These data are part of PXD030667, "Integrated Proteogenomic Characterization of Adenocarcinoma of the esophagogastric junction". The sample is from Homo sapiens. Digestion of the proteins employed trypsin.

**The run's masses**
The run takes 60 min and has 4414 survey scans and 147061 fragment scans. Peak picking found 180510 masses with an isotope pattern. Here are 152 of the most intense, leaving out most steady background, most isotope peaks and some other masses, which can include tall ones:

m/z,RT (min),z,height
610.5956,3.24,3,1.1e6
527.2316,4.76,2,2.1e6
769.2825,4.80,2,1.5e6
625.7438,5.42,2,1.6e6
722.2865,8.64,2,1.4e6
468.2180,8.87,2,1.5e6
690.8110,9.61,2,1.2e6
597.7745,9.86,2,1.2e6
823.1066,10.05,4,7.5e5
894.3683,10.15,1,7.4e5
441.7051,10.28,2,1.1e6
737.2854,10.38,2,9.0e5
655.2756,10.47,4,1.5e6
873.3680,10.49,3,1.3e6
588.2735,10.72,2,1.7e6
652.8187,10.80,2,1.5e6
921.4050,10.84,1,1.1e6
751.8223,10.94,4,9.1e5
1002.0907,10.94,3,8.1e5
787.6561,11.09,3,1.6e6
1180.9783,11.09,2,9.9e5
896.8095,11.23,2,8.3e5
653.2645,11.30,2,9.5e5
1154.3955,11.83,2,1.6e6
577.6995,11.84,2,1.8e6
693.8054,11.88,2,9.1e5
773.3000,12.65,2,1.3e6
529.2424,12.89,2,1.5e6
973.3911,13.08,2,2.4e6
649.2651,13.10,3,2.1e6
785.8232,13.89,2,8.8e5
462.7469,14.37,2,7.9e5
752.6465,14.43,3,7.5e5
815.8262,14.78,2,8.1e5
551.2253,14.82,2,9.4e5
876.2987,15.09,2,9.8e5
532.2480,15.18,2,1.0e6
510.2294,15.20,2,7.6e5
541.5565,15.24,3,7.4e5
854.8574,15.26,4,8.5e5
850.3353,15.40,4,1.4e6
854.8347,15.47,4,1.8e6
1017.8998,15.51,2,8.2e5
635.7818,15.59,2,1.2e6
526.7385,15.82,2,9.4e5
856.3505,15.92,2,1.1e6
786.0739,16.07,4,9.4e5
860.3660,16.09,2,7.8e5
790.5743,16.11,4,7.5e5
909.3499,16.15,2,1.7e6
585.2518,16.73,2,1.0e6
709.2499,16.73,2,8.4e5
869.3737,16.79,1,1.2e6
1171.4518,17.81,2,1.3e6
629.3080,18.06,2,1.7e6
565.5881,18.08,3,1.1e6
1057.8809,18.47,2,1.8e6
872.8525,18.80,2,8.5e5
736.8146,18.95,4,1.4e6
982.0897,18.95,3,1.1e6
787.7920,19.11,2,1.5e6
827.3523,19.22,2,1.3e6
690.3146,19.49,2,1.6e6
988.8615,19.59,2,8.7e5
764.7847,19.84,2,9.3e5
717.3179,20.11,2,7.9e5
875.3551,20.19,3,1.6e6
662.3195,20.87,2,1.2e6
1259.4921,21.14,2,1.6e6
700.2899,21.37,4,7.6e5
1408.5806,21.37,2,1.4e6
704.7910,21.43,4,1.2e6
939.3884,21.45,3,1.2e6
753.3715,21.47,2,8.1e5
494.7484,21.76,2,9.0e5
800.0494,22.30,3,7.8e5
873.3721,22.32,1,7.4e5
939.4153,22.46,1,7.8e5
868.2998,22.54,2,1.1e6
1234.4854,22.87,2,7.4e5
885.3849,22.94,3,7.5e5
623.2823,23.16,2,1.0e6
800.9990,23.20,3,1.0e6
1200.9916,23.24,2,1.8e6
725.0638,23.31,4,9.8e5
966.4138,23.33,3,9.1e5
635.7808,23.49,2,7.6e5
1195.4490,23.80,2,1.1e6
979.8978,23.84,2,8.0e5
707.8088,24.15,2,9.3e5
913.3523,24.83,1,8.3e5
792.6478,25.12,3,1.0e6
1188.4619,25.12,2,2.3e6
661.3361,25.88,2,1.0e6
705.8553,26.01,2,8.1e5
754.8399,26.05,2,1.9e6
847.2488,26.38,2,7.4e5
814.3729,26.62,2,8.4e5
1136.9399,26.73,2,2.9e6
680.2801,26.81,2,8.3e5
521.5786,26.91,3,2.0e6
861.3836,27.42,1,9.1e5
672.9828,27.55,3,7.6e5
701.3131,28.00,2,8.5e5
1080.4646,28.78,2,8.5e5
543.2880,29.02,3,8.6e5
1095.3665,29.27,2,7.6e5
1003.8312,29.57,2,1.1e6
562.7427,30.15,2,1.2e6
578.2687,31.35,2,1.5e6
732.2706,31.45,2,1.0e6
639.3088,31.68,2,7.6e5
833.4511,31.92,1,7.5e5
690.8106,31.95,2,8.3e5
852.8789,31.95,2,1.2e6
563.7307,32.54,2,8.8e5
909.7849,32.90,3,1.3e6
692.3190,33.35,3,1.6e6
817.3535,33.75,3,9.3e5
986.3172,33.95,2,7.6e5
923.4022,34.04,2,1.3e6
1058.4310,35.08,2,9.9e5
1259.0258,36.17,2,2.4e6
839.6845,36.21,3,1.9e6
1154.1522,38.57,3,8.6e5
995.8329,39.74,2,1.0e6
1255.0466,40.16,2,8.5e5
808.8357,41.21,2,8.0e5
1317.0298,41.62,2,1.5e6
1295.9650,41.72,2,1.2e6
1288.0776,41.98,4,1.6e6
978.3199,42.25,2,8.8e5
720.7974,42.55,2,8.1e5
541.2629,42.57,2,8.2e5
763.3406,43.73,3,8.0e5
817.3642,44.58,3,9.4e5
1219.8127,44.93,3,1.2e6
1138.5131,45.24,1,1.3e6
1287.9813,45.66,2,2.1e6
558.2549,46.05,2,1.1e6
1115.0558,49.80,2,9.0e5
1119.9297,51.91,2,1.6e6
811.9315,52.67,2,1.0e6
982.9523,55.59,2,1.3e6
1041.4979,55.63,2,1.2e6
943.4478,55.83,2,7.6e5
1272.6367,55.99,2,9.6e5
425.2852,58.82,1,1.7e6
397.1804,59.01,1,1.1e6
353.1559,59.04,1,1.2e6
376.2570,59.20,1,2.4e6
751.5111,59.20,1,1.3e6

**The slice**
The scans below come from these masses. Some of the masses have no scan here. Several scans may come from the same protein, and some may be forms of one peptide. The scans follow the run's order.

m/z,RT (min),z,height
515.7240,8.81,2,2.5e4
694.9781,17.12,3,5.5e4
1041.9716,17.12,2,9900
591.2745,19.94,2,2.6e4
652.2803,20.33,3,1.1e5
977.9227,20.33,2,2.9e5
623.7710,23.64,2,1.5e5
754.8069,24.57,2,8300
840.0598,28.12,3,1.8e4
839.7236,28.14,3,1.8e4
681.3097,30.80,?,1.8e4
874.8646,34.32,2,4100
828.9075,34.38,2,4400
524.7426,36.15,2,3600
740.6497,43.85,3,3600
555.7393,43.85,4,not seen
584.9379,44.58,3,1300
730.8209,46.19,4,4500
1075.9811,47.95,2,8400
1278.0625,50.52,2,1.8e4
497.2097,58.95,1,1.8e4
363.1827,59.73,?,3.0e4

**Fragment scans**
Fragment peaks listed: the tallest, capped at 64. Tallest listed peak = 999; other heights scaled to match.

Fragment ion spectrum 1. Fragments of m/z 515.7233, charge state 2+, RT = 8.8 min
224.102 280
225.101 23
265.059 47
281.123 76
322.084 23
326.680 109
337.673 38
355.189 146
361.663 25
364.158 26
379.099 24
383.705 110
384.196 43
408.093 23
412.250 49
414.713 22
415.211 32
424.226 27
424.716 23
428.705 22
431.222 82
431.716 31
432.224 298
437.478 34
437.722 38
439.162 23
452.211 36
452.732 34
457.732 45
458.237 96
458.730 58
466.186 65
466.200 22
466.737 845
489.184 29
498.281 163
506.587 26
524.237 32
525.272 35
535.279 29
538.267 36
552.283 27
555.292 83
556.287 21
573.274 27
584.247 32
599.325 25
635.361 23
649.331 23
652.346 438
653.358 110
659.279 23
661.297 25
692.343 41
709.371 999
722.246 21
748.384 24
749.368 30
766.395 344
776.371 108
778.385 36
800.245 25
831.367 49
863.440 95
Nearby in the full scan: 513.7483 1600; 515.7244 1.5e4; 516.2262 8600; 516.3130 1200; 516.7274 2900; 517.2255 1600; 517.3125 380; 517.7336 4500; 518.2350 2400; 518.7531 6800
Candidate: S[+79.9663]PGGPGSHVR
Confidence: high
Labelled peaks:
224.102 280 b_3-H3PO4
225.101 23 unassigned
265.059 47 b_2
281.123 76 b_4-H3PO4
322.084 23 b_3
326.680 109 y_6 2+
337.673 38 unassigned
355.189 146 y_7 2+
361.663 25 unassigned
364.158 26 unassigned
379.099 24 b_4
383.705 110 y_8 2+
384.196 43 unassigned
408.093 23 unassigned
412.250 49 unassigned
414.713 22 unassigned
415.211 32 unassigned
424.226 27 unassigned
424.716 23 unassigned
428.705 22 unassigned
431.222 82 unassigned
431.716 31 unassigned
432.224 298 y_9 2+
437.478 34 unassigned
437.722 38 unassigned
439.162 23 unassigned
452.211 36 unassigned
452.732 34 unassigned
457.732 45 unassigned
458.237 96 unassigned
458.730 58 unassigned
466.186 65 unassigned
466.200 22 unassigned
466.737 845 precursor-H3PO4 2+
489.184 29 unassigned
498.281 163 y_4
506.587 26 unassigned
524.237 32 unassigned
525.272 35 unassigned
535.279 29 unassigned
538.267 36 y_5-NH3
552.283 27 unassigned
555.292 83 y_5
556.287 21 unassigned
573.274 27 unassigned
584.247 32 unassigned
599.325 25 unassigned
635.361 23 unassigned
649.331 23 unassigned
652.346 438 y_6
653.358 110 unassigned
659.279 23 b_8-H3PO4
661.297 25 unassigned
692.343 41 y_7-NH3
709.371 999 y_7
722.246 21 unassigned
748.384 24 y_8-H2O
749.368 30 y_8-NH3
766.395 344 y_8
776.371 108 unassigned
778.385 36 unassigned
800.245 25 unassigned
831.367 49 unassigned
863.440 95 y_9

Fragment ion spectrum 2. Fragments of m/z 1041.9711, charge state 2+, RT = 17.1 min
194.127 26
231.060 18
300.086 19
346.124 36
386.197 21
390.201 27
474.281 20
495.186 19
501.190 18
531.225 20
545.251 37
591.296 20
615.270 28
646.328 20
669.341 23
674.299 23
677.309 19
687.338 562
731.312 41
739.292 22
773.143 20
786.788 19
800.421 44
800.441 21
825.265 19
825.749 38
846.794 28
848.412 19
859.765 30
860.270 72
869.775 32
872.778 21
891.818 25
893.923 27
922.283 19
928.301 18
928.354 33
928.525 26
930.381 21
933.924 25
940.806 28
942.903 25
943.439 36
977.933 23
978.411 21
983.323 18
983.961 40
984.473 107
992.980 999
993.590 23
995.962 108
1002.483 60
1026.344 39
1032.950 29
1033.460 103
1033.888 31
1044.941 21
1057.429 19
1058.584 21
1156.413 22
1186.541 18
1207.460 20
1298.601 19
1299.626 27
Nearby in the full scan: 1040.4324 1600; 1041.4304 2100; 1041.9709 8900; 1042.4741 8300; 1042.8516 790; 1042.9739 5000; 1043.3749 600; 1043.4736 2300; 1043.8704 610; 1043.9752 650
Candidate: KATEDEGS[+79.9663]EQKIPEATNR
Confidence: fairly high
Labelled peaks:
194.127 26 unassigned
231.060 18 unassigned
300.086 19 unassigned
346.124 36 int TED
386.197 21 unassigned
390.201 27 y_3
474.281 20 unassigned
495.186 19 unassigned
501.190 18 unassigned
531.225 20 unassigned
545.251 37 b_5
591.296 20 unassigned
615.270 28 unassigned
646.328 20 unassigned
669.341 23 y_6-H2O
674.299 23 b_6
677.309 19 unassigned
687.338 562 y_6
731.312 41 b_7
739.292 22 unassigned
773.143 20 unassigned
786.788 19 unassigned
800.421 44 y_7
800.441 21 unassigned
825.265 19 unassigned
825.749 38 unassigned
846.794 28 unassigned
848.412 19 unassigned
859.765 30 unassigned
860.270 72 unassigned
869.775 32 unassigned
872.778 21 unassigned
891.818 25 unassigned
893.923 27 unassigned
922.283 19 unassigned
928.301 18 unassigned
928.354 33 unassigned
928.525 26 y_8
930.381 21 unassigned
933.924 25 unassigned
940.806 28 unassigned
942.903 25 unassigned
943.439 36 unassigned
977.933 23 y_17 2+
978.411 21 unassigned
983.323 18 unassigned
983.961 40 unassigned
984.473 107 unassigned
992.980 999 precursor-H3PO4 2+
993.590 23 unassigned
995.962 108 unassigned
1002.483 60 unassigned
1026.344 39 unassigned
1032.950 29 precursor-H2O 2+
1033.460 103 precursor-NH3 2+
1033.888 31 unassigned
1044.941 21 unassigned
1057.429 19 b_10-H3PO4
1058.584 21 unassigned
1156.413 22 unassigned
1186.541 18 unassigned
1207.460 20 unassigned
1298.601 19 b_12-H3PO4
1299.626 27 unassigned

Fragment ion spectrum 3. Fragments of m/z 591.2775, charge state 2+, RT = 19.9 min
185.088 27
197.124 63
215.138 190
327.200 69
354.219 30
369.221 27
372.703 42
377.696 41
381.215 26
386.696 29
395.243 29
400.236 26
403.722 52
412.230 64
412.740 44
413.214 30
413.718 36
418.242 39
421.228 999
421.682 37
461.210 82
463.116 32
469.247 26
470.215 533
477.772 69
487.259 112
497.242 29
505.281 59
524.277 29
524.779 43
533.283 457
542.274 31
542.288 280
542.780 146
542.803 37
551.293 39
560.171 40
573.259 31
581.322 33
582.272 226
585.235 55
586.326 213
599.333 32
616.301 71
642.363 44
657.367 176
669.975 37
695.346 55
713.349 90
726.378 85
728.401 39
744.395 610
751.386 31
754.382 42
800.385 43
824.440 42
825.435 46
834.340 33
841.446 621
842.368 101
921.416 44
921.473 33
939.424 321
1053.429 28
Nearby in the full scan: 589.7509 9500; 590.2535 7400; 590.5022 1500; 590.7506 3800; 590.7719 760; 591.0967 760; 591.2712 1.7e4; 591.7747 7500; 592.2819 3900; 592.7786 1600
Candidate: ELPSAVS[+79.9663]RDK
Confidence: high
Labelled peaks:
185.088 27 unassigned
197.124 63 unassigned
215.138 190 a_2
327.200 69 unassigned
354.219 30 unassigned
369.221 27 unassigned
372.703 42 y_7-H3PO4 2+
377.696 41 unassigned
381.215 26 unassigned
386.696 29 unassigned
395.243 29 unassigned
400.236 26 unassigned
403.722 52 unassigned
412.230 64 unassigned
412.740 44 unassigned
413.214 30 unassigned
413.718 36 unassigned
418.242 39 y_3
421.228 999 y_8-H3PO4 2+
421.682 37 unassigned
461.210 82 y_8-H2O 2+
463.116 32 unassigned
469.247 26 unassigned
470.215 533 y_8 2+
477.772 69 y_9-H3PO4 2+
487.259 112 y_4-H3PO4
497.242 29 unassigned
505.281 59 unassigned
524.277 29 unassigned
524.779 43 unassigned
533.283 457 unassigned
542.274 31 unassigned
542.288 280 precursor-H3PO4 2+
542.780 146 unassigned
542.803 37 unassigned
551.293 39 unassigned
560.171 40 unassigned
573.259 31 unassigned
581.322 33 unassigned
582.272 226 precursor-H2O 2+
585.235 55 y_4
586.326 213 y_5-H3PO4
599.333 32 unassigned
616.301 71 unassigned
642.363 44 unassigned
657.367 176 y_6-H3PO4
669.975 37 unassigned
695.346 55 unassigned
713.349 90 unassigned
726.378 85 unassigned
728.401 39 unassigned
744.395 610 y_7-H3PO4
751.386 31 unassigned
754.382 42 unassigned
800.385 43 unassigned
824.440 42 unassigned
825.435 46 unassigned
834.340 33 unassigned
841.446 621 y_8-H3PO4
842.368 101 y_7
921.416 44 y_8-H2O
921.473 33 unassigned
939.424 321 y_8
1053.429 28 unassigned

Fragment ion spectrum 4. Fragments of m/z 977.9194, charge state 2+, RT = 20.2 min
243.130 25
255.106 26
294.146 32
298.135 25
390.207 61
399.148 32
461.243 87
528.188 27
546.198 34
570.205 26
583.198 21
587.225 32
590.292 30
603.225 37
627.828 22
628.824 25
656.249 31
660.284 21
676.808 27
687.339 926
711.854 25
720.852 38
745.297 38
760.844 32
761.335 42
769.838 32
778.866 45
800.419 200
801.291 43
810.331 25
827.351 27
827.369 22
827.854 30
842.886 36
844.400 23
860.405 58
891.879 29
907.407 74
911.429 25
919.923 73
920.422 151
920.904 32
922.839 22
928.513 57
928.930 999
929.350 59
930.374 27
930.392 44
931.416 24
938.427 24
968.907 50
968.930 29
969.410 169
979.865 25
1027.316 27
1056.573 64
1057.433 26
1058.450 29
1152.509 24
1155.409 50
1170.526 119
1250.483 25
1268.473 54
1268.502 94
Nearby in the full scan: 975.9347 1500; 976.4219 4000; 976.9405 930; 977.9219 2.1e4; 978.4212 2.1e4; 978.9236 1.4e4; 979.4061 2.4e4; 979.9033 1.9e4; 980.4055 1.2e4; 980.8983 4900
Compared with scan 2, the neutral mass is about 128.10 Da lighter. Recurring here: that scan's y_3, y_6, y_7 and y_8. Shifted by that mass: that scan's b_6 to 546.198 (b_5 here).
Candidate: ATEDEGS[+79.9663]EQKIPEATNR
Confidence: high
Labelled peaks:
243.130 25 unassigned
255.106 26 unassigned
294.146 32 unassigned
298.135 25 int PEA
390.207 61 y_3
399.148 32 b_4-H2O
461.243 87 y_4
528.188 27 b_5-H2O
546.198 34 b_5
570.205 26 unassigned
583.198 21 unassigned
587.225 32 unassigned
590.292 30 unassigned
603.225 37 b_6
627.828 22 y_11-H3PO4 2+
628.824 25 unassigned
656.249 31 unassigned
660.284 21 unassigned
676.808 27 y_11 2+
687.339 926 y_6
711.854 25 unassigned
720.852 38 y_13-H3PO4 2+
745.297 38 unassigned
760.844 32 y_13-H2O 2+
761.335 42 y_13-NH3 2+
769.838 32 y_13 2+
778.866 45 unassigned
800.419 200 y_7
801.291 43 b_8-H3PO4
810.331 25 unassigned
827.351 27 y_14 2+
827.369 22 unassigned
827.854 30 y_14 2+ isotope
842.886 36 y_15-H3PO4 2+
844.400 23 unassigned
860.405 58 unassigned
891.879 29 y_15 2+
907.407 74 unassigned
911.429 25 unassigned
919.923 73 unassigned
920.422 151 unassigned
920.904 32 unassigned
922.839 22 unassigned
928.513 57 y_8
928.930 999 precursor-H3PO4 2+
929.350 59 b_9-H3PO4
930.374 27 unassigned
930.392 44 unassigned
931.416 24 unassigned
938.427 24 unassigned
968.907 50 precursor-H2O 2+
968.930 29 unassigned
969.410 169 precursor-NH3 2+
979.865 25 unassigned
1027.316 27 b_9
1056.573 64 y_9
1057.433 26 b_10-H3PO4
1058.450 29 unassigned
1152.509 24 unassigned
1155.409 50 b_10
1170.526 119 b_11-H3PO4
1250.483 25 b_11-H2O
1268.473 54 unassigned
1268.502 94 b_11

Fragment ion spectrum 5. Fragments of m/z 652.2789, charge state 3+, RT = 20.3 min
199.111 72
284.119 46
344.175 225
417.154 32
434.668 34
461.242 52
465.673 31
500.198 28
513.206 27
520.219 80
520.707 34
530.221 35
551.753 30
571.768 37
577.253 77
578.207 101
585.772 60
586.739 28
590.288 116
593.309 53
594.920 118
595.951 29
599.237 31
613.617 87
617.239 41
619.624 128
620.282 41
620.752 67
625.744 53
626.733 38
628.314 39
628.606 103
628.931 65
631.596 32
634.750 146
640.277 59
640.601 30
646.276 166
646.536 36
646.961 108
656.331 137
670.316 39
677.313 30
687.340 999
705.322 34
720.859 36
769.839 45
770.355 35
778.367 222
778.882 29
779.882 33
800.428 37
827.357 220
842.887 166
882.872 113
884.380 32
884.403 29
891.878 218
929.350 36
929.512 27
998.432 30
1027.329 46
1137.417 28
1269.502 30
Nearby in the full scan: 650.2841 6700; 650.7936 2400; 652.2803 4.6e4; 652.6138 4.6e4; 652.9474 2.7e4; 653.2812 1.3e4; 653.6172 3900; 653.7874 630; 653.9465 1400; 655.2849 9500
Same neutral mass as scan 4, in a different charge state and at about the same time. The peaks in common include that scan's b_9, y_4, y_6, y_7, y_13 2+, y_14 2+ and y_15 2+.
Candidate: ATEDEGS[+79.9663]EQKIPEATNR
Confidence: high
Labelled peaks:
199.111 72 unassigned
284.119 46 b_3-H2O
344.175 225 y_6 2+
417.154 32 b_4
434.668 34 unassigned
461.242 52 y_4
465.673 31 unassigned
500.198 28 unassigned
513.206 27 unassigned
520.219 80 unassigned
520.707 34 unassigned
530.221 35 unassigned
551.753 30 unassigned
571.768 37 unassigned
577.253 77 unassigned
578.207 101 b_10 2+
585.772 60 b_11-H3PO4 2+
586.739 28 unassigned
590.288 116 y_5
593.309 53 y_10 2+
594.920 118 y_15 3+
595.951 29 unassigned
599.237 31 unassigned
613.617 87 unassigned
617.239 41 unassigned
619.624 128 precursor-H3PO4 3+
620.282 41 unassigned
620.752 67 unassigned
625.744 53 b_11-H2O 2+
626.733 38 unassigned
628.314 39 unassigned
628.606 103 y_16 3+
628.931 65 unassigned
631.596 32 unassigned
634.750 146 b_11 2+
640.277 59 unassigned
640.601 30 unassigned
646.276 166 precursor-H2O 3+
646.536 36 unassigned
646.961 108 unassigned
656.331 137 y_12-H3PO4 2+
670.316 39 y_6-NH3
677.313 30 unassigned
687.340 999 y_6
705.322 34 y_12 2+
720.859 36 y_13-H3PO4 2+
769.839 45 y_13 2+
770.355 35 unassigned
778.367 222 y_14-H3PO4 2+
778.882 29 unassigned
779.882 33 unassigned
800.428 37 y_7
827.357 220 y_14 2+
842.887 166 y_15-H3PO4 2+
882.872 113 y_15-H2O 2+
884.380 32 unassigned
884.403 29 unassigned
891.878 218 y_15 2+
929.350 36 b_9-H3PO4
929.512 27 unassigned
998.432 30 unassigned
1027.329 46 b_9
1137.417 28 b_10-H2O
1269.502 30 unassigned

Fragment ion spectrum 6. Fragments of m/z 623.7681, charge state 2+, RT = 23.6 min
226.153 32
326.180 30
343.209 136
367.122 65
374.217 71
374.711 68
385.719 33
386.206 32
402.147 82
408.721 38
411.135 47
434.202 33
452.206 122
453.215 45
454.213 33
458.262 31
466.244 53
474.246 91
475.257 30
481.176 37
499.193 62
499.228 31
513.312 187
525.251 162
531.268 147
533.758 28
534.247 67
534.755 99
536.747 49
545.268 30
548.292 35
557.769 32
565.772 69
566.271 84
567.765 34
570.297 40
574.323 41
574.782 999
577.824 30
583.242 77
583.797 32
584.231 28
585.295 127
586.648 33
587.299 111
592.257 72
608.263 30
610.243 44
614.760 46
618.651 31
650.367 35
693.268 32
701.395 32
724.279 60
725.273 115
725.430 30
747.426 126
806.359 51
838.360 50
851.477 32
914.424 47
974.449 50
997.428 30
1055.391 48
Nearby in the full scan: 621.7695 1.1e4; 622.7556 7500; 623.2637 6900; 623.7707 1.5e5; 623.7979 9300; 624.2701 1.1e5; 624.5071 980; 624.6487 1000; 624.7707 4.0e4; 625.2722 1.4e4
Candidate: SNMS[+79.9663]PHGLPAR
Confidence: high
Labelled peaks:
226.153 32 unassigned
326.180 30 y_3-NH3
343.209 136 y_3
367.122 65 unassigned
374.217 71 y_7 2+
374.711 68 unassigned
385.719 33 unassigned
386.206 32 unassigned
402.147 82 b_4-H3PO4
408.721 38 unassigned
411.135 47 unassigned
434.202 33 unassigned
452.206 122 b_9-H3PO4 2+
453.215 45 unassigned
454.213 33 unassigned
458.262 31 unassigned
466.244 53 unassigned
474.246 91 y_9-H3PO4 2+
475.257 30 unassigned
481.176 37 unassigned
499.193 62 b_5-H3PO4
499.228 31 unassigned
513.312 187 y_5
525.251 162 unassigned
531.268 147 y_10-H3PO4 2+
533.758 28 unassigned
534.247 67 unassigned
534.755 99 unassigned
536.747 49 unassigned
545.268 30 unassigned
548.292 35 unassigned
557.769 32 unassigned
565.772 69 unassigned
566.271 84 unassigned
567.765 34 unassigned
570.297 40 unassigned
574.323 41 unassigned
574.782 999 precursor-H3PO4 2+
577.824 30 unassigned
583.242 77 unassigned
583.797 32 unassigned
584.231 28 unassigned
585.295 127 unassigned
586.648 33 unassigned
587.299 111 unassigned
592.257 72 unassigned
608.263 30 unassigned
610.243 44 unassigned
614.760 46 unassigned
618.651 31 unassigned
650.367 35 y_6
693.268 32 unassigned
701.395 32 unassigned
724.279 60 unassigned
725.273 115 unassigned
725.430 30 unassigned
747.426 126 y_7
806.359 51 b_8-H3PO4
838.360 50 unassigned
851.477 32 unassigned
914.424 47 y_8
974.449 50 b_10-H3PO4
997.428 30 unassigned
1055.391 48 b_10-NH3

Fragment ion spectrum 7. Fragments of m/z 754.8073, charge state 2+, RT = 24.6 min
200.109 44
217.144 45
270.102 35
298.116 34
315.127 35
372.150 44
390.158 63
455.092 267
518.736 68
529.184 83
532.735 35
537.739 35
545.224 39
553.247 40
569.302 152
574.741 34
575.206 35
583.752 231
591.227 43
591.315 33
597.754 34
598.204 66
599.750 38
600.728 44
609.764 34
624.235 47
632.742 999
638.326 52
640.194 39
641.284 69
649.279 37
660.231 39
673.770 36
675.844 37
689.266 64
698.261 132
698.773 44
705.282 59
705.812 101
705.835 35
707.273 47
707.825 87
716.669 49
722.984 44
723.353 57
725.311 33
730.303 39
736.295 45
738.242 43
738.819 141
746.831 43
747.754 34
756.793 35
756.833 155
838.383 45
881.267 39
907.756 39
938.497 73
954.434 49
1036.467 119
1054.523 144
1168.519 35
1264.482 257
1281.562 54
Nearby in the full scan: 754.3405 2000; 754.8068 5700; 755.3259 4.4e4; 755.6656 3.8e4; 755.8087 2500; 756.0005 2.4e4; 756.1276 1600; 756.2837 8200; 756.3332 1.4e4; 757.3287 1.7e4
Candidate: IMPDSNDS[+79.9663]PPAER
Confidence: fairly high
Labelled peaks:
200.109 44 unassigned
217.144 45 unassigned
270.102 35 unassigned
298.116 34 unassigned
315.127 35 unassigned
372.150 44 unassigned
390.158 63 unassigned
455.092 267 unassigned
518.736 68 unassigned
529.184 83 int PDSND
532.735 35 unassigned
537.739 35 unassigned
545.224 39 unassigned
553.247 40 unassigned
569.302 152 y_5
574.741 34 unassigned
575.206 35 y_10-H2O 2+
583.752 231 y_11-H3PO4 2+
591.227 43 unassigned
591.315 33 unassigned
597.754 34 unassigned
598.204 66 unassigned
599.750 38 unassigned
600.728 44 unassigned
609.764 34 unassigned
624.235 47 y_11-NH3 2+
632.742 999 y_11 2+
638.326 52 y_6-H3PO4
640.194 39 unassigned
641.284 69 unassigned
649.279 37 y_12-H3PO4 2+
660.231 39 unassigned
673.770 36 unassigned
675.844 37 unassigned
689.266 64 unassigned
698.261 132 y_12 2+
698.773 44 unassigned
705.282 59 unassigned
705.812 101 precursor-H3PO4 2+
705.835 35 unassigned
707.273 47 unassigned
707.825 87 unassigned
716.669 49 unassigned
722.984 44 unassigned
723.353 57 unassigned
725.311 33 unassigned
730.303 39 unassigned
736.295 45 y_6
738.242 43 unassigned
738.819 141 unassigned
746.831 43 unassigned
747.754 34 unassigned
756.793 35 unassigned
756.833 155 unassigned
838.383 45 unassigned
881.267 39 unassigned
907.756 39 unassigned
938.497 73 unassigned
954.434 49 unassigned
1036.467 119 unassigned
1054.523 144 unassigned
1168.519 35 unassigned
1264.482 257 y_11
1281.562 54 unassigned

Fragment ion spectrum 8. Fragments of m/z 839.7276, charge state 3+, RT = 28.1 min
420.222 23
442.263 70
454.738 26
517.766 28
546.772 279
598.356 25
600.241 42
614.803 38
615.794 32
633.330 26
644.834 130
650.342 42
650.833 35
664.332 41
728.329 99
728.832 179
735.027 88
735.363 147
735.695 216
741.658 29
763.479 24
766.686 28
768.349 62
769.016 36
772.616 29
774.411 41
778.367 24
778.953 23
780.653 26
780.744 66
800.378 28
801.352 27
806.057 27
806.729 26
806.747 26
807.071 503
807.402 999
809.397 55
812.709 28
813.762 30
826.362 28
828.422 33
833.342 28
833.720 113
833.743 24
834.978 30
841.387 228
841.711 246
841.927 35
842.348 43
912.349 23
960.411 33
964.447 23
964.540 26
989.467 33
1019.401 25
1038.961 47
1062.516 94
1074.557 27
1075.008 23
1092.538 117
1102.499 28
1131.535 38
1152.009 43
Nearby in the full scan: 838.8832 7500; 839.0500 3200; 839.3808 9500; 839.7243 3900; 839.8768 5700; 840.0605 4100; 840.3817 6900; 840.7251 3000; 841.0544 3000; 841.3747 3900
Candidate: TLTGPKS[+79.9663]PTVS[+79.9663]PVPSHNQSPPTK
Confidence: fairly high
Labelled peaks:
420.222 23 unassigned
442.263 70 y_4
454.738 26 unassigned
517.766 28 unassigned
546.772 279 y_10 2+
598.356 25 b_6
600.241 42 unassigned
614.803 38 b_12-H3PO4 2+
615.794 32 unassigned
633.330 26 unassigned
644.834 130 y_12 2+
650.342 42 unassigned
650.833 35 unassigned
664.332 41 b_13-H3PO4 2+
728.329 99 y_13 2+
728.832 179 unassigned
735.027 88 unassigned
735.363 147 unassigned
735.695 216 unassigned
741.658 29 unassigned
763.479 24 unassigned
766.686 28 unassigned
768.349 62 y_21 3+
769.016 36 unassigned
772.616 29 unassigned
774.411 41 unassigned
778.367 24 unassigned
778.953 23 unassigned
780.653 26 unassigned
780.744 66 unassigned
800.378 28 unassigned
801.352 27 unassigned
806.057 27 unassigned
806.729 26 unassigned
806.747 26 unassigned
807.071 503 precursor-H3PO4 3+
807.402 999 precursor-H3PO4 3+ isotope
809.397 55 unassigned
812.709 28 unassigned
813.762 30 unassigned
826.362 28 unassigned
828.422 33 unassigned
833.342 28 unassigned
833.720 113 precursor-H2O 3+
833.743 24 unassigned
834.978 30 unassigned
841.387 228 unassigned
841.711 246 unassigned
841.927 35 unassigned
842.348 43 unassigned
912.349 23 unassigned
960.411 33 y_17 2+
964.447 23 unassigned
964.540 26 b_10-H3PO4
989.467 33 b_19-H3PO4 2+
1019.401 25 unassigned
1038.961 47 unassigned
1062.516 94 b_10
1074.557 27 unassigned
1075.008 23 unassigned
1092.538 117 y_10
1102.499 28 unassigned
1131.535 38 b_11-H3PO4
1152.009 43 y_21 2+

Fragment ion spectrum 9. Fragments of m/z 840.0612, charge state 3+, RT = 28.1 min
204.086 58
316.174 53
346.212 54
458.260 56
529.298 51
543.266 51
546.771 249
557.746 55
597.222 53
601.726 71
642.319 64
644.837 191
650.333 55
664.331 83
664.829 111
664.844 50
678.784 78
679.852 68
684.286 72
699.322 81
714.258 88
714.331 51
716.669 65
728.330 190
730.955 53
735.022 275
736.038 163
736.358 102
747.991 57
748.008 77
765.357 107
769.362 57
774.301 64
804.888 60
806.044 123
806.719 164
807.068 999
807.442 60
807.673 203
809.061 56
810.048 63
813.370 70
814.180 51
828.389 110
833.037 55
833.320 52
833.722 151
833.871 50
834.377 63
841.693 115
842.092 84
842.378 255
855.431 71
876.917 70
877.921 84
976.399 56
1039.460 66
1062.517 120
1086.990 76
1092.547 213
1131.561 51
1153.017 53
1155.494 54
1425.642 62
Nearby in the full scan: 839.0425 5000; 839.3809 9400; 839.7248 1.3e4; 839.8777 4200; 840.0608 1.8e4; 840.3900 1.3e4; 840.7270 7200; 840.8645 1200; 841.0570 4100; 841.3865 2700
Candidate: TLTGPKS[+79.9663]PTVS[+79.9663]PVPSHNQSPPTK as its M+1 isotope
Confidence: very low
Other possibilities: T[+79.9663]LTGPKSPTVS[+79.9663]PVPSHNQSPPTK as its M+1 isotope - very low; TLT[+79.9663]GPKSPTVS[+79.9663]PVPSHNQSPPTK as its M+1 isotope - very low
The fragments leave the site open.
Labelled peaks under the best match:
204.086 58 unassigned
316.174 53 unassigned
346.212 54 unassigned
458.260 56 unassigned
529.298 51 y_5
543.266 51 unassigned
546.771 249 y_10 2+
557.746 55 unassigned
597.222 53 unassigned
601.726 71 unassigned
642.319 64 unassigned
644.837 191 y_12 2+
650.333 55 unassigned
664.331 83 b_13-H3PO4 2+
664.829 111 b_13-H3PO4 2+ isotope
664.844 50 unassigned
678.784 78 unassigned
679.852 68 unassigned
684.286 72 unassigned
699.322 81 unassigned
714.258 88 unassigned
714.331 51 unassigned
716.669 65 unassigned
728.330 190 y_13 2+
730.955 53 unassigned
735.022 275 unassigned
736.038 163 unassigned
736.358 102 unassigned
747.991 57 unassigned
748.008 77 unassigned
765.357 107 b_7
769.362 57 y_14-NH3 2+
774.301 64 unassigned
804.888 60 unassigned
806.044 123 y_22 3+
806.719 164 unassigned
807.068 999 precursor-H3PO4 3+
807.442 60 unassigned
807.673 203 unassigned
809.061 56 unassigned
810.048 63 unassigned
813.370 70 unassigned
814.180 51 unassigned
828.389 110 y_15 2+
833.037 55 unassigned
833.320 52 unassigned
833.722 151 precursor-H2O 3+
833.871 50 unassigned
834.377 63 unassigned
841.693 115 unassigned
842.092 84 unassigned
842.378 255 unassigned
855.431 71 unassigned
876.917 70 y_16 2+
877.921 84 unassigned
976.399 56 unassigned
1039.460 66 unassigned
1062.517 120 b_10
1086.990 76 b_20 2+
1092.547 213 y_10
1131.561 51 b_11-H3PO4
1153.017 53 unassigned
1155.494 54 unassigned
1425.642 62 b_13

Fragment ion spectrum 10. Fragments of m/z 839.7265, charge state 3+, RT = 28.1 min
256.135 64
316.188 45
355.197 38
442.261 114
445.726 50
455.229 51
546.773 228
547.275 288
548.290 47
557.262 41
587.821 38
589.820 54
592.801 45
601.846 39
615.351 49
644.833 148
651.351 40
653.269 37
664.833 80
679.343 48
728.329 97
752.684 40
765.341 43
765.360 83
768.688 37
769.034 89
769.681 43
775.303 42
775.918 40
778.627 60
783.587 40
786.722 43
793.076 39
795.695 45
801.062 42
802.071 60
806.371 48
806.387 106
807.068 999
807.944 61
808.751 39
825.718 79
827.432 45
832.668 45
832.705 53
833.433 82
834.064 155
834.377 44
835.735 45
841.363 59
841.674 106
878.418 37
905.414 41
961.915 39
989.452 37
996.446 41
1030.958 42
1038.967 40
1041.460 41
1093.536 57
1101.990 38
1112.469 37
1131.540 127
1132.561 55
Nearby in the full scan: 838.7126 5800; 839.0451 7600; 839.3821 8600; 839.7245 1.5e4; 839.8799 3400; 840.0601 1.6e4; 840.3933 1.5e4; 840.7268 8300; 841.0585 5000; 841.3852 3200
The same precursor as scan 8 and at about the same time. The peaks in common include scan 8's y_4, y_10 2+, y_12 2+ and y_13 2+.
Candidate: TLTGPKS[+79.9663]PTVS[+79.9663]PVPSHNQSPPTK
Confidence: medium
Labelled peaks:
256.135 64 unassigned
316.188 45 b_3
355.197 38 b_4-H2O
442.261 114 y_4
445.726 50 y_8-H2O 2+
455.229 51 unassigned
546.773 228 y_10 2+
547.275 288 y_10 2+ isotope
548.290 47 unassigned
557.262 41 unassigned
587.821 38 unassigned
589.820 54 unassigned
592.801 45 unassigned
601.846 39 unassigned
615.351 49 unassigned
644.833 148 y_12 2+
651.351 40 unassigned
653.269 37 unassigned
664.833 80 unassigned
679.343 48 y_13-H3PO4 2+
728.329 97 y_13 2+
752.684 40 unassigned
765.341 43 unassigned
765.360 83 b_7
768.688 37 unassigned
769.034 89 unassigned
769.681 43 unassigned
775.303 42 unassigned
775.918 40 unassigned
778.627 60 unassigned
783.587 40 unassigned
786.722 43 unassigned
793.076 39 unassigned
795.695 45 unassigned
801.062 42 unassigned
802.071 60 unassigned
806.371 48 unassigned
806.387 106 unassigned
807.068 999 precursor-H3PO4 3+
807.944 61 unassigned
808.751 39 unassigned
825.718 79 unassigned
827.432 45 unassigned
832.668 45 unassigned
832.705 53 unassigned
833.433 82 unassigned
834.064 155 precursor-NH3 3+
834.377 44 unassigned
835.735 45 unassigned
841.363 59 unassigned
841.674 106 unassigned
878.418 37 unassigned
905.414 41 unassigned
961.915 39 unassigned
989.452 37 unassigned
996.446 41 unassigned
1030.958 42 unassigned
1038.967 40 unassigned
1041.460 41 unassigned
1093.536 57 unassigned
1101.990 38 unassigned
1112.469 37 unassigned
1131.540 127 b_11-H3PO4
1132.561 55 unassigned

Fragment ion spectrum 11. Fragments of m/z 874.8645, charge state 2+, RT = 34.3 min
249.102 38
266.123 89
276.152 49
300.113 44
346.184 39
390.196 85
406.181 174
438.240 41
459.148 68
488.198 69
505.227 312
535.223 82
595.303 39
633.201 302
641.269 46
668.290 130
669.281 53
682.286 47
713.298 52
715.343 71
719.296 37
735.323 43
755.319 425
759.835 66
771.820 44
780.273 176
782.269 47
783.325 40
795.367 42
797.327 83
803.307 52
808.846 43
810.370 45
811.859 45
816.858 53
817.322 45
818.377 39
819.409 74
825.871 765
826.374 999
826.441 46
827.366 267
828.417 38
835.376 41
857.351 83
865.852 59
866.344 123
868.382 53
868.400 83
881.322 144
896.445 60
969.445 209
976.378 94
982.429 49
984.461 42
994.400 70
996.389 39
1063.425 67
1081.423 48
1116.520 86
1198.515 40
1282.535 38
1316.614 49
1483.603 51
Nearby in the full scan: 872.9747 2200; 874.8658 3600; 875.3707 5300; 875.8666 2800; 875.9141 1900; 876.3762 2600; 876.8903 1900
Candidate: HQS[+79.9663]AEFTISYDNEK
Confidence: high
Labelled peaks:
249.102 38 b_2-NH3
266.123 89 b_2
276.152 49 y_2
300.113 44 unassigned
346.184 39 unassigned
390.196 85 y_3
406.181 174 b_4-H3PO4
438.240 41 unassigned
459.148 68 unassigned
488.198 69 y_4-NH3
505.227 312 y_4
535.223 82 b_5-H3PO4
595.303 39 unassigned
633.201 302 b_5
641.269 46 unassigned
668.290 130 y_5
669.281 53 unassigned
682.286 47 b_6-H3PO4
713.298 52 unassigned
715.343 71 unassigned
719.296 37 unassigned
735.323 43 unassigned
755.319 425 y_6
759.835 66 unassigned
771.820 44 unassigned
780.273 176 b_6
782.269 47 unassigned
783.325 40 unassigned
795.367 42 unassigned
797.327 83 y_13-H2O 2+
803.307 52 unassigned
808.846 43 unassigned
810.370 45 unassigned
811.859 45 unassigned
816.858 53 unassigned
817.322 45 unassigned
818.377 39 unassigned
819.409 74 unassigned
825.871 765 precursor-H3PO4 2+
826.374 999 precursor-H3PO4 2+ isotope
826.441 46 unassigned
827.366 267 unassigned
828.417 38 unassigned
835.376 41 unassigned
857.351 83 unassigned
865.852 59 precursor-H2O 2+
866.344 123 precursor-NH3 2+
868.382 53 unassigned
868.400 83 y_7
881.322 144 b_7
896.445 60 unassigned
969.445 209 y_8
976.378 94 b_8-H2O
982.429 49 unassigned
984.461 42 unassigned
994.400 70 b_8
996.389 39 unassigned
1063.425 67 b_9-H2O
1081.423 48 b_9
1116.520 86 y_9
1198.515 40 unassigned
1282.535 38 unassigned
1316.614 49 y_11
1483.603 51 y_12

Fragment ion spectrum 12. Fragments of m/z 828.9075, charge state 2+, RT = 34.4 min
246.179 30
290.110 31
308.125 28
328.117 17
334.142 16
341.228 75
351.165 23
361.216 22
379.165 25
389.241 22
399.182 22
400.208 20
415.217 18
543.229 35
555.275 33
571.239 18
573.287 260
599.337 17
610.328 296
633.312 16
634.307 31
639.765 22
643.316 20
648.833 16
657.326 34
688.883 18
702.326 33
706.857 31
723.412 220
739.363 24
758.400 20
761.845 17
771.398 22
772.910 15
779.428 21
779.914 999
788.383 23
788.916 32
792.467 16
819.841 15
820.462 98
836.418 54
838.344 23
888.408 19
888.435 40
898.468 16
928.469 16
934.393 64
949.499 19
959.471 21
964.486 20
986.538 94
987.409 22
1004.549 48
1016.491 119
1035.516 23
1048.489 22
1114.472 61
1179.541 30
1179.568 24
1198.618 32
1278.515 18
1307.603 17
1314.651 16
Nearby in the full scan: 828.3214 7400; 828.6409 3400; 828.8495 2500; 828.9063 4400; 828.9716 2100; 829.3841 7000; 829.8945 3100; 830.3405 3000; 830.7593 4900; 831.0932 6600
Candidate: ALRPGDLPPS[+79.9663]PDDVK
Confidence: high
Labelled peaks:
246.179 30 y_2
290.110 31 unassigned
308.125 28 unassigned
328.117 17 unassigned
334.142 16 unassigned
341.228 75 b_3
351.165 23 unassigned
361.216 22 unassigned
379.165 25 unassigned
389.241 22 unassigned
399.182 22 unassigned
400.208 20 unassigned
415.217 18 unassigned
543.229 35 unassigned
555.275 33 y_5-H2O
571.239 18 unassigned
573.287 260 y_5
599.337 17 unassigned
610.328 296 b_6
633.312 16 unassigned
634.307 31 unassigned
639.765 22 unassigned
643.316 20 unassigned
648.833 16 unassigned
657.326 34 b_13-H3PO4 2+
688.883 18 unassigned
702.326 33 unassigned
706.857 31 b_14-H3PO4 2+
723.412 220 b_7
739.363 24 y_7-H3PO4
758.400 20 unassigned
761.845 17 unassigned
771.398 22 unassigned
772.910 15 unassigned
779.428 21 unassigned
779.914 999 precursor-H3PO4 2+
788.383 23 unassigned
788.916 32 unassigned
792.467 16 a_8
819.841 15 unassigned
820.462 98 b_8
836.418 54 y_8-H3PO4
838.344 23 unassigned
888.408 19 unassigned
888.435 40 unassigned
898.468 16 unassigned
928.469 16 unassigned
934.393 64 y_8
949.499 19 y_9-H3PO4
959.471 21 unassigned
964.486 20 unassigned
986.538 94 b_10-H3PO4
987.409 22 unassigned
1004.549 48 unassigned
1016.491 119 unassigned
1035.516 23 unassigned
1048.489 22 unassigned
1114.472 61 unassigned
1179.541 30 unassigned
1179.568 24 unassigned
1198.618 32 b_12-H3PO4
1278.515 18 unassigned
1307.603 17 unassigned
1314.651 16 unassigned

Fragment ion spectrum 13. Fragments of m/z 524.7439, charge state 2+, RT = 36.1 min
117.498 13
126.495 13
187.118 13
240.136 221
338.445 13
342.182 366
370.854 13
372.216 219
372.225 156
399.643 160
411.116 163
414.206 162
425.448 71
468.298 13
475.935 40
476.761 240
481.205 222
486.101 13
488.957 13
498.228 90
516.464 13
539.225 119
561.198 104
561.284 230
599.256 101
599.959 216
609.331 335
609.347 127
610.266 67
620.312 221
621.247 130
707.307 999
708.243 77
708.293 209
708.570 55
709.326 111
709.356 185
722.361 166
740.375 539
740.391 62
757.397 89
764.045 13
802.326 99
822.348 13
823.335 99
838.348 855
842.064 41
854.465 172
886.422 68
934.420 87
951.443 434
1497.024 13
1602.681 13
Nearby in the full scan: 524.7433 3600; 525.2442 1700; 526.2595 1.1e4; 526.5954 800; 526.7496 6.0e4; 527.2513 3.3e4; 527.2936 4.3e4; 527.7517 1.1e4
Candidate: PIMPAS[+79.9663]PQK
Confidence: high
Labelled peaks:
117.498 13 unassigned
126.495 13 unassigned
187.118 13 unassigned
240.136 221 unassigned
338.445 13 unassigned
342.182 366 b_3
370.854 13 unassigned
372.216 219 unassigned
372.225 156 y_3
399.643 160 unassigned
411.116 163 unassigned
414.206 162 unassigned
425.448 71 unassigned
468.298 13 unassigned
475.935 40 unassigned
476.761 240 unassigned
481.205 222 unassigned
486.101 13 unassigned
488.957 13 unassigned
498.228 90 unassigned
516.464 13 unassigned
539.225 119 y_4
561.198 104 unassigned
561.284 230 unassigned
599.256 101 unassigned
599.959 216 unassigned
609.331 335 y_6-H3PO4
609.347 127 unassigned
610.266 67 y_5
620.312 221 unassigned
621.247 130 unassigned
707.307 999 y_6
708.243 77 unassigned
708.293 209 unassigned
708.570 55 unassigned
709.326 111 unassigned
709.356 185 unassigned
722.361 166 unassigned
740.375 539 y_7-H3PO4
740.391 62 unassigned
757.397 89 unassigned
764.045 13 unassigned
802.326 99 unassigned
822.348 13 unassigned
823.335 99 unassigned
838.348 855 y_7
842.064 41 unassigned
854.465 172 unassigned
886.422 68 unassigned
934.420 87 y_8-NH3
951.443 434 y_8
1497.024 13 unassigned
1602.681 13 unassigned

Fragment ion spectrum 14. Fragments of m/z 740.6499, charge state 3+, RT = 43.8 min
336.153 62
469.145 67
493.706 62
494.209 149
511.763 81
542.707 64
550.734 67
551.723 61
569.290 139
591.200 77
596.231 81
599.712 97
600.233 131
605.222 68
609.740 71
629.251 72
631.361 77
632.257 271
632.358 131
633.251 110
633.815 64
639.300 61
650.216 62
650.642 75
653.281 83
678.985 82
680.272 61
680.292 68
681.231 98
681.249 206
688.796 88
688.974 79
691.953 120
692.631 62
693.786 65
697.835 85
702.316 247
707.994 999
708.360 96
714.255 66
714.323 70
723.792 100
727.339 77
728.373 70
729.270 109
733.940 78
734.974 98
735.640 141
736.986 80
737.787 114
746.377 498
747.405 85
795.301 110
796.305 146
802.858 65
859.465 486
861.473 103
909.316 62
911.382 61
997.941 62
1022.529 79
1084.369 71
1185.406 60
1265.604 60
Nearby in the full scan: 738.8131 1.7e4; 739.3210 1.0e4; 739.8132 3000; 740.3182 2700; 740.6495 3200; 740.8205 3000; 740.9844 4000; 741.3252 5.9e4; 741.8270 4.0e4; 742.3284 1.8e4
Candidate: GDS[+79.9663]KKDDEENYLDLFSHK
Confidence: fairly high
Labelled peaks:
336.153 62 unassigned
469.145 67 unassigned
493.706 62 b_9-H3PO4 2+
494.209 149 unassigned
511.763 81 y_8 2+
542.707 64 unassigned
550.734 67 b_10-H3PO4 2+
551.723 61 unassigned
569.290 139 unassigned
591.200 77 b_10-NH3 2+
596.231 81 unassigned
599.712 97 b_10 2+
600.233 131 unassigned
605.222 68 unassigned
609.740 71 unassigned
629.251 72 unassigned
631.361 77 y_5
632.257 271 b_11-H3PO4 2+
632.358 131 unassigned
633.251 110 unassigned
633.815 64 unassigned
639.300 61 unassigned
650.216 62 unassigned
650.642 75 unassigned
653.281 83 unassigned
678.985 82 unassigned
680.272 61 unassigned
680.292 68 unassigned
681.231 98 unassigned
681.249 206 b_11 2+
688.796 88 b_12-H3PO4 2+
688.974 79 unassigned
691.953 120 unassigned
692.631 62 unassigned
693.786 65 unassigned
697.835 85 y_11 2+
702.316 247 unassigned
707.994 999 precursor-H3PO4 3+
708.360 96 unassigned
714.255 66 unassigned
714.323 70 unassigned
723.792 100 unassigned
727.339 77 unassigned
728.373 70 y_6-H2O
729.270 109 b_12-NH3 2+
733.940 78 unassigned
734.974 98 precursor-NH3 3+
735.640 141 unassigned
736.986 80 unassigned
737.787 114 b_12 2+
746.377 498 y_6
747.405 85 unassigned
795.301 110 b_13 2+
796.305 146 unassigned
802.858 65 b_14-H3PO4 2+
859.465 486 y_7
861.473 103 unassigned
909.316 62 unassigned
911.382 61 unassigned
997.941 62 unassigned
1022.529 79 y_8
1084.369 71 b_9
1185.406 60 unassigned
1265.604 60 y_10

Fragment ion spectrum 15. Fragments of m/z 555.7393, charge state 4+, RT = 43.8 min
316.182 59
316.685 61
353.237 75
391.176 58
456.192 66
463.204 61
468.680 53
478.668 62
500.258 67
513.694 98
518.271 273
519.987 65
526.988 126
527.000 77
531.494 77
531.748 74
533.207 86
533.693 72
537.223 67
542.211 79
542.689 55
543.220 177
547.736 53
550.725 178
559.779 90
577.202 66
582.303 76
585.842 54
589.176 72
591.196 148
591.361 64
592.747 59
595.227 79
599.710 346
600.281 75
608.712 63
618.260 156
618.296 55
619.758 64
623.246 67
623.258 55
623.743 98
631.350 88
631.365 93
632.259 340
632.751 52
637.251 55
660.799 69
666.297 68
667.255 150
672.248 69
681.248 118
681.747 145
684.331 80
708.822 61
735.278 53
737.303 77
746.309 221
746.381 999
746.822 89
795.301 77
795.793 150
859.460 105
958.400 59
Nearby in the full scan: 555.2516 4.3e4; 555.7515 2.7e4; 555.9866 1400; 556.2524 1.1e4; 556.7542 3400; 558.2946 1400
The same neutral mass as scan 14, at another charge and at about the same time. Shared peaks include that scan's b_10 2+, b_11 2+, b_13 2+, y_5, y_6 and y_7.
Candidate: GDS[+79.9663]KKDDEENYLDLFSHK
Confidence: fairly high
Labelled peaks:
316.182 59 y_5 2+
316.685 61 unassigned
353.237 75 unassigned
391.176 58 unassigned
456.192 66 unassigned
463.204 61 unassigned
468.680 53 unassigned
478.668 62 unassigned
500.258 67 y_4-H2O
513.694 98 unassigned
518.271 273 y_4
519.987 65 unassigned
526.988 126 unassigned
527.000 77 unassigned
531.494 77 unassigned
531.748 74 unassigned
533.207 86 unassigned
533.693 72 b_9-H2O 2+
537.223 67 unassigned
542.211 79 unassigned
542.689 55 b_9 2+
543.220 177 unassigned
547.736 53 unassigned
550.725 178 b_10-H3PO4 2+
559.779 90 y_9-H2O 2+
577.202 66 unassigned
582.303 76 unassigned
585.842 54 unassigned
589.176 72 unassigned
591.196 148 b_10-NH3 2+
591.361 64 unassigned
592.747 59 unassigned
595.227 79 unassigned
599.710 346 b_10 2+
600.281 75 unassigned
608.712 63 unassigned
618.260 156 unassigned
618.296 55 unassigned
619.758 64 unassigned
623.246 67 unassigned
623.258 55 unassigned
623.743 98 unassigned
631.350 88 y_5
631.365 93 unassigned
632.259 340 b_11-H3PO4 2+
632.751 52 unassigned
637.251 55 unassigned
660.799 69 unassigned
666.297 68 unassigned
667.255 150 unassigned
672.248 69 b_11-H2O 2+
681.248 118 b_11 2+
681.747 145 b_11 2+ isotope
684.331 80 unassigned
708.822 61 unassigned
735.278 53 unassigned
737.303 77 unassigned
746.309 221 b_13-H3PO4 2+
746.381 999 y_6
746.822 89 y_12-NH3 2+
795.301 77 b_13 2+
795.793 150 unassigned
859.460 105 y_7
958.400 59 unassigned

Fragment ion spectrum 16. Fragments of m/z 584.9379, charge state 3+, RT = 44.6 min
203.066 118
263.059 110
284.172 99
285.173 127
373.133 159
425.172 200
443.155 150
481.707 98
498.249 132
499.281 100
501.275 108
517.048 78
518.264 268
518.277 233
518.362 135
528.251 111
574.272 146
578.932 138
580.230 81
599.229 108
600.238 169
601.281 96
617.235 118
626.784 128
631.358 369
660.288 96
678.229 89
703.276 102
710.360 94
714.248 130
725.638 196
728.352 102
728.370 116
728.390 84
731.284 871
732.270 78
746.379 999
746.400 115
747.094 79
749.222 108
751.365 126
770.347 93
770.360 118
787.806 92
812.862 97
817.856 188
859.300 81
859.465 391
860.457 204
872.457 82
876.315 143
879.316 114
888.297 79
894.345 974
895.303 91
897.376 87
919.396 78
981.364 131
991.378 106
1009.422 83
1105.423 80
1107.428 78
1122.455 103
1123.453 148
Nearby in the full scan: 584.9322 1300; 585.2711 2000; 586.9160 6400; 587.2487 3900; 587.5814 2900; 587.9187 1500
Against scan 14, this peptide measures about 467.14 Da lighter. Shared peaks include that scan's y_5, y_6 and y_7. Shifted by that mass: that scan's b_9 to 617.235 (b_5 here).
Candidate: KDDEENYLDLFSHK
Confidence: high
Labelled peaks:
203.066 118 unassigned
263.059 110 unassigned
284.172 99 y_2
285.173 127 unassigned
373.133 159 int EEN
425.172 200 unassigned
443.155 150 unassigned
481.707 98 unassigned
498.249 132 unassigned
499.281 100 unassigned
501.275 108 unassigned
517.048 78 unassigned
518.264 268 unassigned
518.277 233 y_4
518.362 135 unassigned
528.251 111 unassigned
574.272 146 unassigned
578.932 138 precursor-H2O 3+
580.230 81 unassigned
599.229 108 b_5-H2O
600.238 169 unassigned
601.281 96 unassigned
617.235 118 b_5
626.784 128 unassigned
631.358 369 y_5
660.288 96 unassigned
678.229 89 unassigned
703.276 102 unassigned
710.360 94 unassigned
714.248 130 b_6-NH3
725.638 196 unassigned
728.352 102 unassigned
728.370 116 y_6-H2O
728.390 84 unassigned
731.284 871 b_6
732.270 78 unassigned
746.379 999 y_6
746.400 115 unassigned
747.094 79 unassigned
749.222 108 unassigned
751.365 126 unassigned
770.347 93 unassigned
770.360 118 unassigned
787.806 92 unassigned
812.862 97 y_13 2+
817.856 188 unassigned
859.300 81 unassigned
859.465 391 y_7
860.457 204 unassigned
872.457 82 unassigned
876.315 143 unassigned
879.316 114 unassigned
888.297 79 unassigned
894.345 974 b_7
895.303 91 unassigned
897.376 87 unassigned
919.396 78 unassigned
981.364 131 unassigned
991.378 106 unassigned
1009.422 83 unassigned
1105.423 80 b_9-NH3
1107.428 78 unassigned
1122.455 103 b_9
1123.453 148 unassigned

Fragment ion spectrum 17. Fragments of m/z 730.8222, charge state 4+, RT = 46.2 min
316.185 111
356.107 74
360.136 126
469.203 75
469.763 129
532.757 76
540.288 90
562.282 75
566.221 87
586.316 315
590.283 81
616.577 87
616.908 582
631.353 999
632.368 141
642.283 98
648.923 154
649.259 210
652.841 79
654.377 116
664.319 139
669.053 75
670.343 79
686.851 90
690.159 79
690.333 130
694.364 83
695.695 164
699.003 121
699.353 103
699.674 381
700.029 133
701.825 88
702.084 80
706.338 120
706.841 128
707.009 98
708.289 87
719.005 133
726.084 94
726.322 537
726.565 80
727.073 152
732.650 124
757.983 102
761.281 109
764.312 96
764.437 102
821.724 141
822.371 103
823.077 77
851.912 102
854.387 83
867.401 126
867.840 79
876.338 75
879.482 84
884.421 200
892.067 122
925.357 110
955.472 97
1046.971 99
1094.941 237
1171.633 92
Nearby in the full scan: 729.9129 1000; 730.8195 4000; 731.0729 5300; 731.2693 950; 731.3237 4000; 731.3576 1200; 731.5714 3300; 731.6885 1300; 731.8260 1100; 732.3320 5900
Candidate: TEEPASDKGS[+79.9663]EAEAHMPPPFTPYVPR
Confidence: very low
Other possibilities: TEEPAS[+79.9663]DKGSEAEAHMPPPFTPYVPR - very low; TEEPASDKGSEAEAHMPPPFT[+79.9663]PYVPR - very low
The fragments leave the site open.
Labelled peaks under the best match:
316.185 111 y_5 2+
356.107 74 unassigned
360.136 126 b_3
469.203 75 unassigned
469.763 129 unassigned
532.757 76 unassigned
540.288 90 unassigned
562.282 75 unassigned
566.221 87 unassigned
586.316 315 unassigned
590.283 81 unassigned
616.577 87 b_17 3+
616.908 582 unassigned
631.353 999 y_5
632.368 141 unassigned
642.283 98 unassigned
648.923 154 b_18 3+
649.259 210 b_18 3+ isotope
652.841 79 unassigned
654.377 116 unassigned
664.319 139 unassigned
669.053 75 unassigned
670.343 79 unassigned
686.851 90 unassigned
690.159 79 unassigned
690.333 130 unassigned
694.364 83 unassigned
695.695 164 unassigned
699.003 121 unassigned
699.353 103 unassigned
699.674 381 unassigned
700.029 133 unassigned
701.825 88 unassigned
702.084 80 unassigned
706.338 120 precursor-H3PO4 4+
706.841 128 unassigned
707.009 98 unassigned
708.289 87 unassigned
719.005 133 unassigned
726.084 94 unassigned
726.322 537 precursor-H2O 4+
726.565 80 precursor-NH3 4+
727.073 152 unassigned
732.650 124 unassigned
757.983 102 unassigned
761.281 109 unassigned
764.312 96 unassigned
764.437 102 unassigned
821.724 141 unassigned
822.371 103 unassigned
823.077 77 unassigned
851.912 102 unassigned
854.387 83 y_23 3+
867.401 126 unassigned
867.840 79 unassigned
876.338 75 unassigned
879.482 84 y_7
884.421 200 unassigned
892.067 122 unassigned
925.357 110 unassigned
955.472 97 unassigned
1046.971 99 unassigned
1094.941 237 b_20 2+
1171.633 92 unassigned

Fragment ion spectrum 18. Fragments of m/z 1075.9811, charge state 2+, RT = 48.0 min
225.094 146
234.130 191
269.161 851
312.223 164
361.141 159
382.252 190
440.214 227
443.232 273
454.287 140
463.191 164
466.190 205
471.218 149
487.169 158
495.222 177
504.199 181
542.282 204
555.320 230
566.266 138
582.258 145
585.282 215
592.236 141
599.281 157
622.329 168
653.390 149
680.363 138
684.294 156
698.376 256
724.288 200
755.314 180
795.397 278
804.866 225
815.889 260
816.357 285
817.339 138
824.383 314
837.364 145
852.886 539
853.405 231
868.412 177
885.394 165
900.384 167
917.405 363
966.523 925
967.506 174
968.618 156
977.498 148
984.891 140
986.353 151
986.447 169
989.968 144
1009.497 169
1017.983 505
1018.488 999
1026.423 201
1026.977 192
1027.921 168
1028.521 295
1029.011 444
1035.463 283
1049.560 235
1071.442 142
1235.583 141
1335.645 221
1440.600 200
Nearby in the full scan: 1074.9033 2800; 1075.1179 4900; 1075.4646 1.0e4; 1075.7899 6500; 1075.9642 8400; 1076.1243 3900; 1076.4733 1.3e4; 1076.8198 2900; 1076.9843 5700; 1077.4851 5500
Candidate: GSSSQGPSQTST[+79.9663]PTDVTAIHL
Confidence: medium
Other possibilities: GSSSQGPSQTS[+79.9663]TPTDVTAIHL - very low
The fragments leave the site open.
Labelled peaks under the best match:
225.094 146 unassigned
234.130 191 unassigned
269.161 851 y_2
312.223 164 unassigned
361.141 159 unassigned
382.252 190 y_3
440.214 227 unassigned
443.232 273 unassigned
454.287 140 unassigned
463.191 164 unassigned
466.190 205 unassigned
471.218 149 unassigned
487.169 158 b_6-NH3
495.222 177 unassigned
504.199 181 b_6
542.282 204 unassigned
555.320 230 unassigned
566.266 138 unassigned
582.258 145 unassigned
585.282 215 unassigned
592.236 141 unassigned
599.281 157 unassigned
622.329 168 unassigned
653.390 149 y_6
680.363 138 unassigned
684.294 156 unassigned
698.376 256 unassigned
724.288 200 unassigned
755.314 180 unassigned
795.397 278 unassigned
804.866 225 unassigned
815.889 260 unassigned
816.357 285 b_9
817.339 138 unassigned
824.383 314 y_15 2+
837.364 145 unassigned
852.886 539 y_16 2+
853.405 231 unassigned
868.412 177 unassigned
885.394 165 unassigned
900.384 167 b_10-NH3
917.405 363 b_10
966.523 925 y_9
967.506 174 unassigned
968.618 156 unassigned
977.498 148 unassigned
984.891 140 unassigned
986.353 151 unassigned
986.447 169 unassigned
989.968 144 unassigned
1009.497 169 unassigned
1017.983 505 unassigned
1018.488 999 unassigned
1026.423 201 unassigned
1026.977 192 precursor-H3PO4 2+
1027.921 168 unassigned
1028.521 295 unassigned
1029.011 444 unassigned
1035.463 283 unassigned
1049.560 235 y_10-H3PO4
1071.442 142 unassigned
1235.583 141 unassigned
1335.645 221 y_12
1440.600 200 unassigned

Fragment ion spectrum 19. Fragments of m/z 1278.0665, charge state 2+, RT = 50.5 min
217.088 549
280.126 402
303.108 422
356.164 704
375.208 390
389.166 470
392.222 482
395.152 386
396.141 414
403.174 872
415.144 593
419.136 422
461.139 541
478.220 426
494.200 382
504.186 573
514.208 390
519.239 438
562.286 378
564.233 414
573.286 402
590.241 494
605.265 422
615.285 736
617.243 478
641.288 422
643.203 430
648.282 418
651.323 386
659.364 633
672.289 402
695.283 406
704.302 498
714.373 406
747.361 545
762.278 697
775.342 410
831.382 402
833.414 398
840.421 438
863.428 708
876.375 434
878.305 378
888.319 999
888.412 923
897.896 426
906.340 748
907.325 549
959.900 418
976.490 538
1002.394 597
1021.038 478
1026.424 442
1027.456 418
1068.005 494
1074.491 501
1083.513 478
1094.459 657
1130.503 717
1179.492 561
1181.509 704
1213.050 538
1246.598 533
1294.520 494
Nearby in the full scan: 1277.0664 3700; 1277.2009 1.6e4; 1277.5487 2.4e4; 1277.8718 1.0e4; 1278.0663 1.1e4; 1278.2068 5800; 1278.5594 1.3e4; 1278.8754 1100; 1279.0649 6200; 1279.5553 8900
Candidate: no confident match

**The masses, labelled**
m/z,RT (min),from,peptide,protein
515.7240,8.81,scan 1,S[+79.9663]PGGPGSHVR,TRIM3
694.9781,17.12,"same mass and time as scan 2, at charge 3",KATEDEGS[+79.9663]EQKIPEATNR,SERPINC1
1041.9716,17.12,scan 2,KATEDEGS[+79.9663]EQKIPEATNR,SERPINC1
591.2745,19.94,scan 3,ELPSAVS[+79.9663]RDK,DNM1L
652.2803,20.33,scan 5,ATEDEGS[+79.9663]EQKIPEATNR,SERPINC1
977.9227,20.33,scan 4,ATEDEGS[+79.9663]EQKIPEATNR,SERPINC1
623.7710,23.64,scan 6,SNMS[+79.9663]PHGLPAR,MTA1
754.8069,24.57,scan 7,IMPDSNDS[+79.9663]PPAER,SPIN1
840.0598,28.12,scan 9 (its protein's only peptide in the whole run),TLTGPKS[+79.9663]PTVS[+79.9663]PVPSHNQSPPTK as its M+1 isotope (only a guess),"CEP120, if the peptide is right (rests on one peptide)"
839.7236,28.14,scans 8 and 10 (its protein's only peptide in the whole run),TLTGPKS[+79.9663]PTVS[+79.9663]PVPSHNQSPPTK,CEP120 (rests on one peptide)
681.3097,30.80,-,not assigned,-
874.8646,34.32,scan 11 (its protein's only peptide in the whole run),HQS[+79.9663]AEFTISYDNEK,DCBLD1 (rests on one peptide)
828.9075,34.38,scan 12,ALRPGDLPPS[+79.9663]PDDVK,TRIM3
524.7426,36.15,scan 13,PIMPAS[+79.9663]PQK,DNM1L
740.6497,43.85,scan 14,GDS[+79.9663]KKDDEENYLDLFSHK,KHDRBS1
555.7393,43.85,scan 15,GDS[+79.9663]KKDDEENYLDLFSHK,KHDRBS1
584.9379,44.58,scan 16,KDDEENYLDLFSHK,KHDRBS1
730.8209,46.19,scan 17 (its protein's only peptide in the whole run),TEEPASDKGS[+79.9663]EAEAHMPPPFTPYVPR (only a guess),"TMEM63A, if the peptide is right (rests on one peptide)"
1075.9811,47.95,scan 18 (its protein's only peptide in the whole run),GSSSQGPSQTST[+79.9663]PTDVTAIHL (site uncertain),CCND3 (rests on one peptide)
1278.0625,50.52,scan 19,not assigned,-
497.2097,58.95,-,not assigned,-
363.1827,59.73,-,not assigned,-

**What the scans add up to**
- Scans 1 and 12: 2 peptides of Tripartite motif-containing protein 3 (TRIM3, O75382). These scans cover residues 418-432 and 437-446 of its 744 residues.
- Scans 2, 4 and 5: 2 peptides of Antithrombin-III (SERPINC1, P01008). These scans cover residues 61-78 of its 464 residues.
- Scans 3 and 13: 2 peptides of Dynamin-1-like protein (DNM1L, O00429). These scans cover residues 523-532 and 611-619 of its 736 residues.
- Scans 14, 15 and 16: 2 peptides of KH domain-containing, RNA-binding, signal transduction-associated protein 1 (KHDRBS1, Q07666). These scans cover residues 135-152 of its 443 residues.